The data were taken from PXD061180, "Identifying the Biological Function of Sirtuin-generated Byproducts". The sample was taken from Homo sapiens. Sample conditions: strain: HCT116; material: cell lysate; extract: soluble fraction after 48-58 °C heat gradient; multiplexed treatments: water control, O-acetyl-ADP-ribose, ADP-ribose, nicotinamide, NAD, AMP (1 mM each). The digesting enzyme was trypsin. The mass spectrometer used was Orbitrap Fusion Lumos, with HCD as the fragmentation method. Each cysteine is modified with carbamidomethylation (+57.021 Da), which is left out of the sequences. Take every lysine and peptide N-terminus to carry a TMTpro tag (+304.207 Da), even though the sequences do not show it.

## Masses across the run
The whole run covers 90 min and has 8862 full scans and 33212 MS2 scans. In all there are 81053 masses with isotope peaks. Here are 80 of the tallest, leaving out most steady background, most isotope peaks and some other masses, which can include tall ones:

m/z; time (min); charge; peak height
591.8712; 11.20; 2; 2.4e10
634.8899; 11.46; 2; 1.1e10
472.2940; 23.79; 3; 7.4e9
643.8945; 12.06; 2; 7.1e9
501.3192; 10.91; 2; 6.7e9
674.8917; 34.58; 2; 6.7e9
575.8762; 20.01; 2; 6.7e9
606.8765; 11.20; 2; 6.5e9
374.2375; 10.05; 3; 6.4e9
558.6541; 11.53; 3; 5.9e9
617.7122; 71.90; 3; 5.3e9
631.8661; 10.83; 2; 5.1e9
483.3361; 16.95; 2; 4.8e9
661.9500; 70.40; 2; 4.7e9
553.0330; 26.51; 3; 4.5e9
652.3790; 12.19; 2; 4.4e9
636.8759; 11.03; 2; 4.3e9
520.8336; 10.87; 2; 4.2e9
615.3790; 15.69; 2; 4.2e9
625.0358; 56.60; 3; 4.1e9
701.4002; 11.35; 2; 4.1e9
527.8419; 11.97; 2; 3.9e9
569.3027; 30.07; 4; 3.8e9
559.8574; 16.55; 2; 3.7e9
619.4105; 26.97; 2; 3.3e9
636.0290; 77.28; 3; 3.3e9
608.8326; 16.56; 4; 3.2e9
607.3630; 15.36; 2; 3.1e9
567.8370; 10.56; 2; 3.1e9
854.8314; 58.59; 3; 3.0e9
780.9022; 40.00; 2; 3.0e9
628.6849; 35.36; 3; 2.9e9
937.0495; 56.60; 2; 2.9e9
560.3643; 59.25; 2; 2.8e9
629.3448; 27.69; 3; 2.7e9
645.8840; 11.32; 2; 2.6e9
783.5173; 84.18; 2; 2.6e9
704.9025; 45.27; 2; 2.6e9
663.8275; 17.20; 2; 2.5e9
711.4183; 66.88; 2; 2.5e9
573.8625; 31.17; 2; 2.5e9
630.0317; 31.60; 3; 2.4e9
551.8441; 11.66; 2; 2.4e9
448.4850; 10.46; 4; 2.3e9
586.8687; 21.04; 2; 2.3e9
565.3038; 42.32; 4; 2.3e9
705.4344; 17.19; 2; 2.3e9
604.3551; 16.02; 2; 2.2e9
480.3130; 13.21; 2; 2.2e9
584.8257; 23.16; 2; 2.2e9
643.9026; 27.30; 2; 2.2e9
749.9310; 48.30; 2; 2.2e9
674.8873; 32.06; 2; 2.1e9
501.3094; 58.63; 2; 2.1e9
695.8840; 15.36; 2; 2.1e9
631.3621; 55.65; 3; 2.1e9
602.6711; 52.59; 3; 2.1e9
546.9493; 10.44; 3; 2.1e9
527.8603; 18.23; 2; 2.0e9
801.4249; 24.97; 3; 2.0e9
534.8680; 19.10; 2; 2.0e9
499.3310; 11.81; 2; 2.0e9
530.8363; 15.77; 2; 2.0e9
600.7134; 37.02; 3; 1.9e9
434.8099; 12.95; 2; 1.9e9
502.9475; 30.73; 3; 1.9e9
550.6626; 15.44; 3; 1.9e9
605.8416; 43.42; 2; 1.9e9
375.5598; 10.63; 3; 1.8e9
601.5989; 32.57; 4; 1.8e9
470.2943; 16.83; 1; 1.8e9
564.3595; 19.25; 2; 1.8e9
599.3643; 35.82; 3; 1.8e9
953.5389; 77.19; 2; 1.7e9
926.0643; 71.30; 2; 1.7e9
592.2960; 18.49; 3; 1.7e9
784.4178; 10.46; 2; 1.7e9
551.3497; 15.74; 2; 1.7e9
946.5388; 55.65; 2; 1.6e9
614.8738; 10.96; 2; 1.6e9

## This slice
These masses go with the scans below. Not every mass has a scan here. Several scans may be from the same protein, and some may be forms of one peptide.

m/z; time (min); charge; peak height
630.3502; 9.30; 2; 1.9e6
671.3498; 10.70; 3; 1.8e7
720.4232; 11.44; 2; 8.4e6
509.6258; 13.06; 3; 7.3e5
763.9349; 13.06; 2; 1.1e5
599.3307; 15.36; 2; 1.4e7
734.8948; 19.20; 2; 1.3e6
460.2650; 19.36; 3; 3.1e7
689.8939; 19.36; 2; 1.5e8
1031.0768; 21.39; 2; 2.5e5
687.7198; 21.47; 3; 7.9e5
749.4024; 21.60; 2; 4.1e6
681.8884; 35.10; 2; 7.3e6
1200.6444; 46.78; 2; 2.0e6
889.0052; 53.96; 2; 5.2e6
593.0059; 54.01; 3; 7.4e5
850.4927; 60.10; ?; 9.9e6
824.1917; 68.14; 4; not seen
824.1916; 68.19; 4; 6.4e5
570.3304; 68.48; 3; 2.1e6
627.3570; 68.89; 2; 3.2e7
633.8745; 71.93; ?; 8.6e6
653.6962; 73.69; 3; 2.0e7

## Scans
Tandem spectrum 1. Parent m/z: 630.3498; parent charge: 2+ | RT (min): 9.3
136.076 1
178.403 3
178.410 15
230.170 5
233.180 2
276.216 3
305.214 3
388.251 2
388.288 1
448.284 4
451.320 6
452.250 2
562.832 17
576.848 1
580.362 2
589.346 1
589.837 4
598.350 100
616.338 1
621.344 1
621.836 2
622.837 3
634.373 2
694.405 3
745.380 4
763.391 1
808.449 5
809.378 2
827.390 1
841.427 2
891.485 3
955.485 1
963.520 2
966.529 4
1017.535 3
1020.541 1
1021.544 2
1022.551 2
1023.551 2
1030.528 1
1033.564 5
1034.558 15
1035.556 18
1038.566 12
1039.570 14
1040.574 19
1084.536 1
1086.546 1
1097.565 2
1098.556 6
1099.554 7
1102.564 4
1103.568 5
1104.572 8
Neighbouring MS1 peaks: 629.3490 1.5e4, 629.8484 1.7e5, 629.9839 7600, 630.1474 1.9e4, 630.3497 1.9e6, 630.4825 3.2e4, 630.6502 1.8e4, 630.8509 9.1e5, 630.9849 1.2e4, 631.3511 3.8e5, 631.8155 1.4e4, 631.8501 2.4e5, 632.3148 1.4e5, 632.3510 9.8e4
Candidates, best first: {"GGGGM[+15.9949]EK": "45%"}
From: Protein CDV3 homolog (CDV3, Q9UKY7), if the peptide is right
What each peak is: 305.214 tag ion | 448.284 a3+ | 451.320 y1+ | 580.362 y2+ | 598.350 precursor-CH4SO++ | 616.338 b5-CH4SO+ | 621.344 precursor-H2O++ | 621.836 precursor-NH3++ | 745.380 b6-CH4SO+ | 809.378 b6+ | 841.427 y5+

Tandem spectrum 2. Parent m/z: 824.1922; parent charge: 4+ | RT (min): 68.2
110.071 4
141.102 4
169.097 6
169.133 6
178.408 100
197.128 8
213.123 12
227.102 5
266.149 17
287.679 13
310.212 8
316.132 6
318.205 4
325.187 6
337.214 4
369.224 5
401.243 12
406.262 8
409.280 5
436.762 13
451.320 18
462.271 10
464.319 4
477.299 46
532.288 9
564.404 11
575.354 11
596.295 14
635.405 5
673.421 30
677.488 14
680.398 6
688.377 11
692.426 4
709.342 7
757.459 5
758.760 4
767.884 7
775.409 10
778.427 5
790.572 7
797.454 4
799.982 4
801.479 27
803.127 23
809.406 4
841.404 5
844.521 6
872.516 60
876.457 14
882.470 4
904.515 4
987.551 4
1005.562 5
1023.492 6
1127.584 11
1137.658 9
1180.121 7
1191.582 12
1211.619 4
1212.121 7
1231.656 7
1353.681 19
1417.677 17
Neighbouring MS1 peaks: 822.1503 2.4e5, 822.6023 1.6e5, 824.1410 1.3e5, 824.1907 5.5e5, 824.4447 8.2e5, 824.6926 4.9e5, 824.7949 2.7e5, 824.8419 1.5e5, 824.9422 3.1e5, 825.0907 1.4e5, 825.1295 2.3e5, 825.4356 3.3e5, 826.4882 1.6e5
Candidates, best first: {"TAPVQAPPAPVIVTETPEPAM[+15.9949]TSGVYRPP": "99%"}
From: Protein CDV3 homolog (CDV3, Q9UKY7)
What each peak is: 141.102 AP-CO internal | 169.097 AP internal | 169.133 PV-CO internal | 197.128 PV internal | 213.123 y2+ | 227.102 PE internal | 266.149 APP internal | 310.212 PVI internal | 316.132 PAM[+15.9949] internal | 325.187 PVQ internal | 369.224 y3+ | 406.262 b1+ | 409.280 PVIV internal | 462.271 PPAPV internal | 477.299 b2+ | 532.288 y4+ | 575.354 PPAPVI internal | 596.295 y11++ | 673.421 b4+ | 688.377 y6+ | 709.342 y13++ | 775.409 y7+ | 801.479 b5+ | 844.521 a6+ | 872.516 b6+ | 876.457 y8+ | 1023.492 y9+ | 1127.584 y11-CH4SO+ | 1137.658 b9+ | 1191.582 y11+ | 1211.619 y23++ | 1212.121 y23++ isotope | 1353.681 y13-CH4SO+ | 1417.677 y13+

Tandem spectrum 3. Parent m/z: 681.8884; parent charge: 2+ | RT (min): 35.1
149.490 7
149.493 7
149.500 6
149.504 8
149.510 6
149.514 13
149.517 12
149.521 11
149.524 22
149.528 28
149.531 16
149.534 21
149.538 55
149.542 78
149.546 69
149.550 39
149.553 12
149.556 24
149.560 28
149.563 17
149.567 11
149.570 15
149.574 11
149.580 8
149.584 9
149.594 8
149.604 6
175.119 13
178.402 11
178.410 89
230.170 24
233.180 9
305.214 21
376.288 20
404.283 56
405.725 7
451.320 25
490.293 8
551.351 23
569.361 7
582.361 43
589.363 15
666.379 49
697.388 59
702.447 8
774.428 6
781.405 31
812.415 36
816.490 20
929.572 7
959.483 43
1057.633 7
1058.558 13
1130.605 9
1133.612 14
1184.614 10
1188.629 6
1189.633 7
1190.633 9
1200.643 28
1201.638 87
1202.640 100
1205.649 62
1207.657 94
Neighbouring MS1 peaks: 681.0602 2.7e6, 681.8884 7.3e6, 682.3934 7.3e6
Candidates, best first: {"GQVLNIQMR": "80%"}
From: Lupus La protein (SSB, P05455), if the peptide is right
What each peak is: 175.119 y1+ | 305.214 tag ion | 490.293 b2+ | 589.363 b3+ | 702.447 b4+ | 774.428 y6+ | 816.490 b5+ | 929.572 b6+ | 1057.633 b7+

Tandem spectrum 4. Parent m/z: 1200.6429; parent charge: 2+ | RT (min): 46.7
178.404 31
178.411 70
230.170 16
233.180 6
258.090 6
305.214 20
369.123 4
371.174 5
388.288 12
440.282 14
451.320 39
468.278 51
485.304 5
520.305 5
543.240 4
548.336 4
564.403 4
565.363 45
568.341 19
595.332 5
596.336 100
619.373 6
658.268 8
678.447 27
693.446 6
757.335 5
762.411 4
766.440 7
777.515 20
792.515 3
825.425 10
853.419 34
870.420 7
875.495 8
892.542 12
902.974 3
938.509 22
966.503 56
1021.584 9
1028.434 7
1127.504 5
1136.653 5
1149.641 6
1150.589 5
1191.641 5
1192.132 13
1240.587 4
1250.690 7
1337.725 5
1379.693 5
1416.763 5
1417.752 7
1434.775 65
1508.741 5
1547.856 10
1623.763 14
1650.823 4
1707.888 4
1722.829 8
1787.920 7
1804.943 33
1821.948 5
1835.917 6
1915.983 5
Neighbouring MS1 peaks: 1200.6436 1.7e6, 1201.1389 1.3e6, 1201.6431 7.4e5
Candidates, best first: {"YQPCLPSTQEDVINK": "99%"}
From: Elongation factor G, mitochondrial (GFM1, Q96RP9)
What each peak is: 258.090 PC internal | 305.214 tag ion | 371.174 PCL internal | 440.282 a1+ | 451.320 y1+ | 468.278 b1+ | 543.240 PSTQE internal | 548.336 y2-NH3+ | 565.363 y2+ | 568.341 a2+ | 596.336 b2+ | 658.268 PSTQED internal | 678.447 y3+ | 777.515 y4+ | 825.425 a4+ | 853.419 b4+ | 892.542 y5+ | 902.974 y13++ | 938.509 a5+ | 966.503 b5+ | 1021.584 y6+ | 1149.641 y7+ | 1150.589 b7+ | 1191.641 precursor-H2O++ | 1192.132 precursor-NH3++ | 1250.690 y8+ | 1337.725 y9+ | 1379.693 b9+ | 1416.763 y10-H2O+ | 1417.752 y10-NH3+ | 1434.775 y10+ | 1508.741 b10+ | 1547.856 y11+ | 1623.763 b11+ | 1707.888 y12+ | 1722.829 b12+ | 1787.920 y13-NH3+ | 1804.943 y13+ | 1835.917 b13+ | 1915.983 y14-NH3+

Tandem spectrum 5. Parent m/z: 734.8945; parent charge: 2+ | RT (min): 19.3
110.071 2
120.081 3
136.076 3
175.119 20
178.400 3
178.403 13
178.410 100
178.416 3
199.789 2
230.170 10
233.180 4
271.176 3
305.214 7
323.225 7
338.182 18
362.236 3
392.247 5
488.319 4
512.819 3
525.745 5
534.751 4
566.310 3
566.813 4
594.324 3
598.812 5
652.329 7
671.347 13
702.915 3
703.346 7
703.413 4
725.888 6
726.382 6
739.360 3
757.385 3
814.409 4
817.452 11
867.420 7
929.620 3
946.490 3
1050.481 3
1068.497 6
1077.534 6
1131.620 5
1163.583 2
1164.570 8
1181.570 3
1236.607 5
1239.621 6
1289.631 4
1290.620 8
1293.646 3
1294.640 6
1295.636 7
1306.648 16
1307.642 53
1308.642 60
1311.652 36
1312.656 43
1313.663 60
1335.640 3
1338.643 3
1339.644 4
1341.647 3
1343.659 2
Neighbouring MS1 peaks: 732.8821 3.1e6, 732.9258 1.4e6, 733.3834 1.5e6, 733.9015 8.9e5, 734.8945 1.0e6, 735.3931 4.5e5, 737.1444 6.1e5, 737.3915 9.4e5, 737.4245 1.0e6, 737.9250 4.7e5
Candidates, best first: {"SMESQNSLLR": "95%"}
From: TATA element modulatory factor (TMF1, P82094)
What each peak is: 175.119 y1+ | 271.176 y2-NH3+ | 305.214 tag ion | 392.247 b1+ | 488.319 y4+ | 652.329 b3+ | 725.888 precursor-H2O++ | 726.382 precursor-NH3++ | 739.360 b4+ | 817.452 y7+ | 867.420 b5+ | 946.490 y8+ | 1050.481 b7-H2O+ | 1068.497 b7+ | 1077.534 y9+ | 1181.570 b8+

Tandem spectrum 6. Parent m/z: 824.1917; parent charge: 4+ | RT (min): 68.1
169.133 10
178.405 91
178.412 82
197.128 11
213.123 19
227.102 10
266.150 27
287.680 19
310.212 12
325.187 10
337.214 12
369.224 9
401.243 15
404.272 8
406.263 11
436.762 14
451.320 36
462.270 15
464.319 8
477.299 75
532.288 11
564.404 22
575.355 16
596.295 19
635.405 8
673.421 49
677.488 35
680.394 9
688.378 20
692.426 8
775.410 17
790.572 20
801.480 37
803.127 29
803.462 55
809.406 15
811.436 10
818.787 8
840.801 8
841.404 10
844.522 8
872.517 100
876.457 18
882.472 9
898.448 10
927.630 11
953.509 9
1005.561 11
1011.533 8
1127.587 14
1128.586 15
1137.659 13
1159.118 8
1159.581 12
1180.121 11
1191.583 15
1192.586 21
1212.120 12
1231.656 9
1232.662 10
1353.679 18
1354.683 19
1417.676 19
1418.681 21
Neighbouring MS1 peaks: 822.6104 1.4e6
The same precursor as scan 2 and at about the same time. The peaks in common include that scan's y3+, y4+, y6+, y7+, y8+, y11+, y11++ and y13+.
Candidates, best first: {"TAPVQAPPAPVIVTETPEPAM[+15.9949]TSGVYRPP": "95%"}
From: Protein CDV3 homolog (CDV3, Q9UKY7)
What each peak is: 213.123 y2+ | 266.150 APP internal | 310.212 PVI internal | 325.187 PVQ internal | 369.224 y3+ | 406.263 b1+ | 462.270 PPAPV internal | 477.299 b2+ | 532.288 y4+ | 575.355 PPAPVI internal | 596.295 y11++ | 673.421 b4+ | 688.378 y6+ | 775.410 y7+ | 801.480 b5+ | 844.522 a6+ | 872.517 b6+ | 876.457 y8+ | 1127.587 y11-CH4SO+ | 1128.586 y11-CH4SO+ isotope | 1137.659 b9+ | 1191.583 y11+ | 1192.586 y11+ isotope | 1353.679 y13-CH4SO+ | 1354.683 y13-CH4SO+ isotope | 1417.676 y13+ | 1418.681 y13+ isotope

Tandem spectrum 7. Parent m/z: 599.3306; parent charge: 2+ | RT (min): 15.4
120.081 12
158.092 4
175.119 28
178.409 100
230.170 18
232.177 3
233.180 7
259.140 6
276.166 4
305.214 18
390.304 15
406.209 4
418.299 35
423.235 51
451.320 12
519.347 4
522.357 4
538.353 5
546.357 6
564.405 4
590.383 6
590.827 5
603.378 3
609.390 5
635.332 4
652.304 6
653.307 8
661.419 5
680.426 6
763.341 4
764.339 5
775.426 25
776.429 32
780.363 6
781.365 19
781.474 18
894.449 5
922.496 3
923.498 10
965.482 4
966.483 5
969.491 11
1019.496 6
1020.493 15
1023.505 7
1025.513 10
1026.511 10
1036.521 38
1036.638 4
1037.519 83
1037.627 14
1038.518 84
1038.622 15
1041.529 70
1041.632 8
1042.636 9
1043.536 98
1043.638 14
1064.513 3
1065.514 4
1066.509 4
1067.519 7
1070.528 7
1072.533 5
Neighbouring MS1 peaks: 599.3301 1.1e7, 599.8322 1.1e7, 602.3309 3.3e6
Candidates, best first: {"IQGGDFTR": "99%"}
From: Peptidyl-prolyl cis-trans isomerase B (PPIB, P23284)
What each peak is: 120.081 immonium F | 158.092 y1-NH3+ | 175.119 y1+ | 259.140 y2-NH3+ | 276.166 y2+ | 305.214 tag ion | 390.304 a1+ | 406.209 y3-NH3+ | 418.299 b1+ | 423.235 y3+ | 546.357 b2+ | 603.378 b3+ | 652.304 y6+ | 763.341 y7-NH3+ | 775.426 b5+ | 780.363 y7+ | 922.496 b6+

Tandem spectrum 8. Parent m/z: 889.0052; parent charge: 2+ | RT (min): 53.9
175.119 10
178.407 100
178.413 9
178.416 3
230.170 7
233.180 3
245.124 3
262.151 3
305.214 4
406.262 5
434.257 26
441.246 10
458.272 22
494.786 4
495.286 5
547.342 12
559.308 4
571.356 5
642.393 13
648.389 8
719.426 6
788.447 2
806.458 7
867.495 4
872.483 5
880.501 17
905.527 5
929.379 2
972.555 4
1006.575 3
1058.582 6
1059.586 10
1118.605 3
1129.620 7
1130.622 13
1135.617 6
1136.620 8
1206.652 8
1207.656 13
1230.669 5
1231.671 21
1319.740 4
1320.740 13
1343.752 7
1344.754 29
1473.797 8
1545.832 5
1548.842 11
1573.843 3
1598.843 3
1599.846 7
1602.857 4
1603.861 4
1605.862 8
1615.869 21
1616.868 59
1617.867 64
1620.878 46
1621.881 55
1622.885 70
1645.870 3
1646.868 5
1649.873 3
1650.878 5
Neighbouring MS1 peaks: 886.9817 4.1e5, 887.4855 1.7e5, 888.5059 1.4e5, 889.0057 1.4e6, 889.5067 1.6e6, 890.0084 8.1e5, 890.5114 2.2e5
Candidates, best first: {"ELTASVTEAIPVSR": "99%"}
From: Protein PRRC2A (PRRC2A, P48634)
What each peak is: 175.119 y1+ | 245.124 y2-NH3+ | 262.151 y2+ | 305.214 tag ion | 406.262 a1+ | 434.257 b1+ | 441.246 y4-NH3+ | 458.272 y4+ | 547.342 b2+ | 571.356 y5+ | 642.393 y6+ | 648.389 b3+ | 719.426 b4+ | 788.447 b5-H2O+ | 806.458 b5+ | 872.483 y8+ | 905.527 b6+ | 1006.575 b7+ | 1058.582 y10+ | 1129.620 y11+ | 1135.617 b8+ | 1136.620 b8+ isotope | 1206.652 b9+ | 1230.669 y12+ | 1319.740 b10+ | 1343.752 y13+

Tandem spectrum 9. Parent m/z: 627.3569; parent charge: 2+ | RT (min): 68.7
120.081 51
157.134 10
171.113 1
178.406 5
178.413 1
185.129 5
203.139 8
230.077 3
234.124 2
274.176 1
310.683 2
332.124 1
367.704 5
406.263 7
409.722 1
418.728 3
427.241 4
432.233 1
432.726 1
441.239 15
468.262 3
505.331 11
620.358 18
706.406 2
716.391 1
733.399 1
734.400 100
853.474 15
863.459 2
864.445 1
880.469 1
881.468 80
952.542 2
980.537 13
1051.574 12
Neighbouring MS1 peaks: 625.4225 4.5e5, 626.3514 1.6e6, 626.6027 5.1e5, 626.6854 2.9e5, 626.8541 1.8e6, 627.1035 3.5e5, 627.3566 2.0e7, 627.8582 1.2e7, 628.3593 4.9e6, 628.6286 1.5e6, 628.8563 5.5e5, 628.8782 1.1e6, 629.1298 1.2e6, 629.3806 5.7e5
Candidates, best first: {"TVDNFVALA": "99%"}
From: Peptidyl-prolyl cis-trans isomerase B (PPIB, P23284)
What each peak is: 120.081 immonium F | 171.113 VA internal | 185.129 y2-H2O+ | 203.139 y2+ | 230.077 DN internal | 274.176 y3+ | 406.263 b1+ | 505.331 b2+ | 620.358 b3+ | 706.406 a4+ | 716.391 b4-H2O+ | 734.400 b4+ | 853.474 a5+ | 863.459 b5-H2O+ | 864.445 b5-NH3+ | 881.468 b5+ | 952.542 a6+ | 980.537 b6+ | 1051.574 b7+

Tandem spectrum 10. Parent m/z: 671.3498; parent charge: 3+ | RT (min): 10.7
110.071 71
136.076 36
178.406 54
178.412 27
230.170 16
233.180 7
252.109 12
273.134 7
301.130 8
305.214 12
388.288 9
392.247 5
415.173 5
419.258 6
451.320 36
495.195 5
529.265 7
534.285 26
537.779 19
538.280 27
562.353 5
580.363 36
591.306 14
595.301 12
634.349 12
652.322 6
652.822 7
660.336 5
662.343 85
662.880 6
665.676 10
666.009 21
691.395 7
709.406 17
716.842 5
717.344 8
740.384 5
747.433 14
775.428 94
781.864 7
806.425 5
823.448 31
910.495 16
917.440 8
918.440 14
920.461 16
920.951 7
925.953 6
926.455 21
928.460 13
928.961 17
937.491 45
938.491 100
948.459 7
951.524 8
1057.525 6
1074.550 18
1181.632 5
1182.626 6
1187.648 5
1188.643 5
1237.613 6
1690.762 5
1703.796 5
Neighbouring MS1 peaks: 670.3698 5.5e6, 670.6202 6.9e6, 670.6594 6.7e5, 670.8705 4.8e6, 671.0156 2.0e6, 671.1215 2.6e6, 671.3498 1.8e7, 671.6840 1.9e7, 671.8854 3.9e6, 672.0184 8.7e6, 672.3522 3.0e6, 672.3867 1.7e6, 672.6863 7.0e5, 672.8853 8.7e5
Candidates, best first: {"NDGALYHNNEEK": "99%"}
From: SPRY domain-containing protein 7 (SPRYD7, Q5W111)
What each peak is: 110.071 immonium H | 136.076 immonium Y | 252.109 HN internal | 273.134 YH-CO internal | 301.130 YH internal | 305.214 tag ion | 415.173 YHN internal | 419.258 b1+ | 451.320 y1+ | 495.195 HNNE internal | 534.285 b2+ | 537.779 y6++ | 538.280 b7++ | 562.353 y2-H2O+ | 580.363 y2+ | 591.306 b3+ | 595.301 b8++ | 634.349 a4+ | 652.322 b9++ | 652.822 b9++ isotope | 662.343 b4+ | 665.676 precursor-NH3+++ | 666.009 precursor-NH3+++ isotope | 691.395 y3-H2O+ | 709.406 y3+ | 716.842 b10++ | 747.433 a5+ | 775.428 b5+ | 806.425 y4-NH3+ | 823.448 y4+ | 910.495 a6+ | 920.461 y5-NH3+ | 937.491 y5+ | 938.491 b6+ | 1074.550 y6+ | 1237.613 y7+

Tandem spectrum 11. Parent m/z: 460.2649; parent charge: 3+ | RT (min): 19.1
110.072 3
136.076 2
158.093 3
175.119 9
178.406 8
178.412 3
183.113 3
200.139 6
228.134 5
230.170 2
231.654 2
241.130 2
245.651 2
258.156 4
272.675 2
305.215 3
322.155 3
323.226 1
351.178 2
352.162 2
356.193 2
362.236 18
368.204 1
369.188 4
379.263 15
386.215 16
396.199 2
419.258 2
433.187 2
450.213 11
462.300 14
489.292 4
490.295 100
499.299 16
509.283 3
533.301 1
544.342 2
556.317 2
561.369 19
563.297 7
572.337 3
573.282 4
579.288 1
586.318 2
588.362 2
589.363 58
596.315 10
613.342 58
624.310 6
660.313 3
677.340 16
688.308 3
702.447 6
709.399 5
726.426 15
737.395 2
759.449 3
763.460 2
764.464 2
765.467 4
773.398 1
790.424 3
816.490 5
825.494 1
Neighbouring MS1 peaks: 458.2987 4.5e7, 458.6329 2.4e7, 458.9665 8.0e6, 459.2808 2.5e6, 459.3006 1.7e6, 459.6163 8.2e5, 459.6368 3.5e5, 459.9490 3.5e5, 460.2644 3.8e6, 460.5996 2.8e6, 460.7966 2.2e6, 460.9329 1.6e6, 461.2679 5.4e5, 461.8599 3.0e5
Candidates, best first: {"GQVLNIQM[+15.9949]R": "99%"}
From: Lupus La protein (SSB, P05455)
What each peak is: 158.093 y1-NH3+ | 175.119 y1+ | 200.139 QV-CO internal | 228.134 QV internal | 258.156 y2-CH4SO+ | 305.215 tag ion | 322.155 y2+ | 356.193 NIQ internal | 362.236 b1+ | 386.215 y3-CH4SO+ | 433.187 y3-NH3+ | 450.213 y3+ | 462.300 a2+ | 490.295 b2+ | 499.299 y4-CH4SO+ | 509.283 y8++ | 561.369 a3+ | 563.297 y4+ | 572.337 b3-NH3+ | 589.363 b3+ | 613.342 y5-CH4SO+ | 660.313 y5-NH3+ | 677.340 y5+ | 702.447 b4+ | 726.426 y6-CH4SO+ | 773.398 y6-NH3+ | 790.424 y6+ | 816.490 b5+ | 825.494 y7-CH4SO+

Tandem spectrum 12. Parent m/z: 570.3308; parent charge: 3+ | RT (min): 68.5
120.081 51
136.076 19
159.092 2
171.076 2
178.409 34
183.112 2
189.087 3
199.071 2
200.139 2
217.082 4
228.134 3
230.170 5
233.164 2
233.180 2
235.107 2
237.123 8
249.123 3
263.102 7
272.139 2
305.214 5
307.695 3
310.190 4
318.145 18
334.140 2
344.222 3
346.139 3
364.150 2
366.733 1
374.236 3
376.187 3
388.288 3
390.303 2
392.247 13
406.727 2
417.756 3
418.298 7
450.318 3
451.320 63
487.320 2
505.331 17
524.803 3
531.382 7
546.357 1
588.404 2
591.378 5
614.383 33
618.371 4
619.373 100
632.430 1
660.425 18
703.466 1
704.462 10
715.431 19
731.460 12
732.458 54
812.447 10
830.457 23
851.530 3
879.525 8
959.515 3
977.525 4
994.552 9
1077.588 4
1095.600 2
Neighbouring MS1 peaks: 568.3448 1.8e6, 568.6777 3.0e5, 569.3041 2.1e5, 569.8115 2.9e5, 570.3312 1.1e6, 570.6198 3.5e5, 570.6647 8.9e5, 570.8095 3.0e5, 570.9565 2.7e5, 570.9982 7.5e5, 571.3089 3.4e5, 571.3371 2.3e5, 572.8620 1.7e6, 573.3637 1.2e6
Candidates, best first: {"SLNLFDTYK": "99%"}
From: Protein PRRC2A (PRRC2A, P48634)
What each peak is: 120.081 immonium F | 136.076 immonium Y | 189.087 DT-CO internal | 199.071 DT-H2O internal | 200.139 LN-CO internal | 217.082 DT internal | 228.134 LN internal | 235.107 FD-CO internal | 263.102 FD internal | 305.214 tag ion | 307.695 y2++ | 346.139 FDT-H2O internal | 364.150 FDT internal | 376.187 LFD internal | 392.247 b1+ | 406.727 y4-H2O++ | 451.320 y1+ | 487.320 b2-H2O+ | 505.331 b2+ | 591.378 a3+ | 614.383 y2+ | 619.373 b3+ | 704.462 a4+ | 715.431 y3+ | 732.458 b4+ | 812.447 y4-H2O+ | 830.457 y4+ | 851.530 a5+ | 879.525 b5+ | 959.515 y5-H2O+ | 977.525 y5+ | 994.552 b6+ | 1077.588 b7-H2O+ | 1095.600 b7+

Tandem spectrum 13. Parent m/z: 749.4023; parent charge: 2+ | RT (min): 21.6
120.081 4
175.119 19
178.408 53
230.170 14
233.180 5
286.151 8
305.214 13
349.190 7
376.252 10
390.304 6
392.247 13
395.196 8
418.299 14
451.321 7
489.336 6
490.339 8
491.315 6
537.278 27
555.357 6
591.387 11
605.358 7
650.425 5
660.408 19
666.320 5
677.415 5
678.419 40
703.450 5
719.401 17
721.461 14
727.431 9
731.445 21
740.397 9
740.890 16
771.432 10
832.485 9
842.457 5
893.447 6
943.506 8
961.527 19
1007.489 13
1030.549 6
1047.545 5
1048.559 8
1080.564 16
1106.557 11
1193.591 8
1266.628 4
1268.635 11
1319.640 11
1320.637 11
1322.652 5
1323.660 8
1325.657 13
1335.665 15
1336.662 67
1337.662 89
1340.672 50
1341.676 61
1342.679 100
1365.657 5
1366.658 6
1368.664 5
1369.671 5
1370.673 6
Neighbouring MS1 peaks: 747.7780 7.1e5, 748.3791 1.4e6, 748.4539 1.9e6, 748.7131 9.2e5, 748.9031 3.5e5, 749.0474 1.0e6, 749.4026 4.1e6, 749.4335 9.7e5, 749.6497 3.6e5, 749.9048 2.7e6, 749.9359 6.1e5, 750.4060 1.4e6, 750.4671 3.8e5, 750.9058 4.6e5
Candidates, best first: {"SVNNLESFQR": "99%"}
From: NF-kappa-B inhibitor-interacting Ras-like protein 1 (NKIRAS1, Q9NYS0)
What each peak is: 120.081 immonium F | 175.119 y1+ | 286.151 y2-NH3+ | 305.214 tag ion | 392.247 b1+ | 491.315 b2+ | 537.278 y4+ | 605.358 b3+ | 666.320 y5+ | 719.401 b4+ | 740.397 precursor-H2O++ | 740.890 precursor-NH3++ | 832.485 b5+ | 893.447 y7+ | 961.527 b6+ | 1007.489 y8+ | 1030.549 b7-H2O+ | 1048.559 b7+ | 1106.557 y9+

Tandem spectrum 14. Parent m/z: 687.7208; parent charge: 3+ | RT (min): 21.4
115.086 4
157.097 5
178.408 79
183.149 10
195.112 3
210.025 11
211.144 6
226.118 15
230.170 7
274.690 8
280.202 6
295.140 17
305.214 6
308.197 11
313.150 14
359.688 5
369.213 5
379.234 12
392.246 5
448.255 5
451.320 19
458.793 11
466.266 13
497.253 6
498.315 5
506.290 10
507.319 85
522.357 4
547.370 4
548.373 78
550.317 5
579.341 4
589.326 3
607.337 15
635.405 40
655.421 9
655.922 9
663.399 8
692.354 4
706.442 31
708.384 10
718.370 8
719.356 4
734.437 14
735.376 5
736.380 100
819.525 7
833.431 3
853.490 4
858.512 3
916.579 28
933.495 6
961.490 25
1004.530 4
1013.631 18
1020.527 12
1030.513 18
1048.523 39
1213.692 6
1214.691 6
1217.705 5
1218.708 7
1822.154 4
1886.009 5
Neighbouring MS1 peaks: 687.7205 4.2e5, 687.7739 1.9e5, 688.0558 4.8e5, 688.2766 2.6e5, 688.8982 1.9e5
Candidates, best first: {"SNTEPQSPPIASPK": "99%"}
From: TATA element modulatory factor (TMF1, P82094)
What each peak is: 183.149 PI-CO internal | 195.112 PP internal | 211.144 PI internal | 226.118 PQ internal | 274.690 y2++ | 295.140 PQS-H2O internal | 305.214 tag ion | 308.197 PPI internal | 313.150 PQS internal | 369.213 PIAS internal | 379.234 PPIA internal | 392.246 b1+ | 451.320 y1+ | 458.793 y6++ | 466.266 PPIAS internal | 498.315 y7-H2O++ | 506.290 b2+ | 507.319 y7++ | 548.373 y2+ | 579.341 a3+ | 589.326 b3-H2O+ | 607.337 b3+ | 635.405 y3+ | 706.442 y4+ | 708.384 a4+ | 718.370 b4-H2O+ | 719.356 b4-NH3+ | 736.380 b4+ | 819.525 y5+ | 833.431 b5+ | 916.579 y6+ | 933.495 a6+ | 961.490 b6+ | 1013.631 y7+ | 1020.527 a7+ | 1030.513 b7-H2O+ | 1048.523 b7+

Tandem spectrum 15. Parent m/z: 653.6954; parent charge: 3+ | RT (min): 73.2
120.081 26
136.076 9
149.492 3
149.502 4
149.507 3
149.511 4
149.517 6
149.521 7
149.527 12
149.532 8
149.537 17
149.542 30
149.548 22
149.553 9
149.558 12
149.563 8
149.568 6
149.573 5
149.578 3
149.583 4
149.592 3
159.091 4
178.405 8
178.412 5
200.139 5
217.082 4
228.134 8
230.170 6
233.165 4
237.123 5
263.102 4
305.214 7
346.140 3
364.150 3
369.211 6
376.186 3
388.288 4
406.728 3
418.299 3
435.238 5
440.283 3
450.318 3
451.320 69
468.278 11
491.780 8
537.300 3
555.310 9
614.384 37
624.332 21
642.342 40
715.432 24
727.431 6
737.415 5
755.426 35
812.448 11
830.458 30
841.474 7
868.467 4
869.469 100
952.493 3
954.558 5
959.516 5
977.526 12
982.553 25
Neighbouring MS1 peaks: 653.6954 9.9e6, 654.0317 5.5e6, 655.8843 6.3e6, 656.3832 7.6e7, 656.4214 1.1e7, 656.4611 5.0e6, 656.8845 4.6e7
Compared with scan 12, this peptide measures about 250.09 Da heavier. Recurring here: that scan's y1+, y2+, y3+, y4+ and y5+. Shifted by that mass: that scan's b1+ to 642.342 (b3+ here), b2+ to 755.426 (b4+ here), b3+ to 869.469 (b5+ here), b4+ to 982.553 (b6+ here).
Candidates, best first: {"YSSLNLFDTYK": "99%"}
From: Protein PRRC2A (PRRC2A, P48634)
What each peak is: 120.081 immonium F | 136.076 immonium Y | 200.139 LN-CO internal | 217.082 DT internal | 228.134 LN internal | 263.102 FD internal | 305.214 tag ion | 346.140 FDT-H2O internal | 364.150 FDT internal | 376.186 LFD internal | 406.728 y4-H2O++ | 440.283 a1+ | 451.320 y1+ | 468.278 b1+ | 537.300 b2-H2O+ | 555.310 b2+ | 614.384 y2+ | 624.332 b3-H2O+ | 642.342 b3+ | 715.432 y3+ | 727.431 a4+ | 737.415 b4-H2O+ | 755.426 b4+ | 812.448 y4-H2O+ | 830.458 y4+ | 841.474 a5+ | 869.469 b5+ | 954.558 a6+ | 959.516 y5-H2O+ | 977.526 y5+ | 982.553 b6+

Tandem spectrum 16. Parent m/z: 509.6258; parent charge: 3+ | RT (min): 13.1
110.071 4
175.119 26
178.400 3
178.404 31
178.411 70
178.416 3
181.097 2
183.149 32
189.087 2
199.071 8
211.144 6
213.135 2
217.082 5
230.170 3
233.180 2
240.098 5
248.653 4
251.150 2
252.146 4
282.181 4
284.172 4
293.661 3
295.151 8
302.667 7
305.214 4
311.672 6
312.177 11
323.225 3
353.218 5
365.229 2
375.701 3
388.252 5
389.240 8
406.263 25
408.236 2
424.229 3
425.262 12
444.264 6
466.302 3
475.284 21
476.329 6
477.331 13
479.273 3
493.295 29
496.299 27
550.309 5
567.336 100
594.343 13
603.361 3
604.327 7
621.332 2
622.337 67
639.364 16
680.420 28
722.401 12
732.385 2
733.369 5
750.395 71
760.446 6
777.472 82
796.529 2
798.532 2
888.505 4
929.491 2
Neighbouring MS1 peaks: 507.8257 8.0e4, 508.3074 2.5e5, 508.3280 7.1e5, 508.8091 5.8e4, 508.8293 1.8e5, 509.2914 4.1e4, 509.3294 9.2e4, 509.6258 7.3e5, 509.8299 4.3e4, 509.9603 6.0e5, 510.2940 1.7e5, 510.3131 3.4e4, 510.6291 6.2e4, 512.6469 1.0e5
Candidates, best first: {"TSEQPIAALHR": "99%"}
From: Serine--tRNA ligase, cytoplasmic (SARS1, P49591)
What each peak is: 110.071 immonium H | 175.119 y1+ | 183.149 PI-CO internal | 189.087 SE-CO internal | 199.071 SE-H2O internal | 211.144 PI internal | 213.135 y3++ | 217.082 SE internal | 248.653 y4++ | 251.150 LH internal | 282.181 PIA internal | 284.172 y5++ | 295.151 y2-NH3+ | 305.214 tag ion | 312.177 y2+ | 353.218 PIAA internal | 389.240 y7++ | 406.263 b1+ | 408.236 y3-NH3+ | 425.262 y3+ | 466.302 PIAAL internal | 475.284 b2-H2O+ | 479.273 y4-NH3+ | 493.295 b2+ | 496.299 y4+ | 550.309 y5-NH3+ | 567.336 y5+ | 594.343 a3+ | 603.361 PIAALH internal | 604.327 b3-H2O+ | 622.337 b3+ | 680.420 y6+ | 722.401 a4+ | 732.385 b4-H2O+ | 733.369 b4-NH3+ | 750.395 b4+ | 760.446 y7-NH3+ | 777.472 y7+ | 888.505 y8-NH3+

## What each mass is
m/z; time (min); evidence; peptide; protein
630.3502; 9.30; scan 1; GGGGM[+15.9949]EK (only a guess); CDV3, if the peptide is right
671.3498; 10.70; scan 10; NDGALYHNNEEK; SPRYD7
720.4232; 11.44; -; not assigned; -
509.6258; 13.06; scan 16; TSEQPIAALHR; SARS1
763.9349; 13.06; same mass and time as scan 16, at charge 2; TSEQPIAALHR; SARS1
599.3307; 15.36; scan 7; IQGGDFTR; PPIB
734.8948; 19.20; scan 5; SMESQNSLLR; TMF1
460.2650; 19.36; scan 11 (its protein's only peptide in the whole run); GQVLNIQM[+15.9949]R; SSB (rests on one peptide)
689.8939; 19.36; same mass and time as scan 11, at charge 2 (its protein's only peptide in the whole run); GQVLNIQM[+15.9949]R; SSB (rests on one peptide)
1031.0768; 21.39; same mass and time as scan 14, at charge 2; SNTEPQSPPIASPK; TMF1
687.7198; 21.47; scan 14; SNTEPQSPPIASPK; TMF1
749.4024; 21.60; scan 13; SVNNLESFQR; NKIRAS1
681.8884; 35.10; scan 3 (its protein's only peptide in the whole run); GQVLNIQMR (uncertain); SSB, if the peptide is right (rests on one peptide)
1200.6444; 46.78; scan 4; YQPCLPSTQEDVINK; GFM1
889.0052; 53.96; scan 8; ELTASVTEAIPVSR; PRRC2A
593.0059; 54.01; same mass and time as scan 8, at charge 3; ELTASVTEAIPVSR; PRRC2A
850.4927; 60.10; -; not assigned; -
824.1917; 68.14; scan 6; TAPVQAPPAPVIVTETPEPAM[+15.9949]TSGVYRPP; CDV3
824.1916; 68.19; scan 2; TAPVQAPPAPVIVTETPEPAM[+15.9949]TSGVYRPP; CDV3
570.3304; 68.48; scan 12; SLNLFDTYK; PRRC2A
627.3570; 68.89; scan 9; TVDNFVALA; PPIB
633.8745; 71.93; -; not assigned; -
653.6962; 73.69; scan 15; YSSLNLFDTYK; PRRC2A

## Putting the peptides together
- Scans 5 and 14: 2 peptides of TATA element modulatory factor (TMF1, P82094). These scans cover residues 66-79 and 830-839 of its 1093 residues.
- Scans 7 and 9: 2 peptides of Peptidyl-prolyl cis-trans isomerase B (PPIB, P23284). These scans cover residues 72-80 and 102-109 of its 216 residues.
- Scans 8, 12 and 15: 3 peptides of Protein PRRC2A (PRRC2A, P48634). These scans cover residues 17-27 and 1784-1797 of its 2157 residues.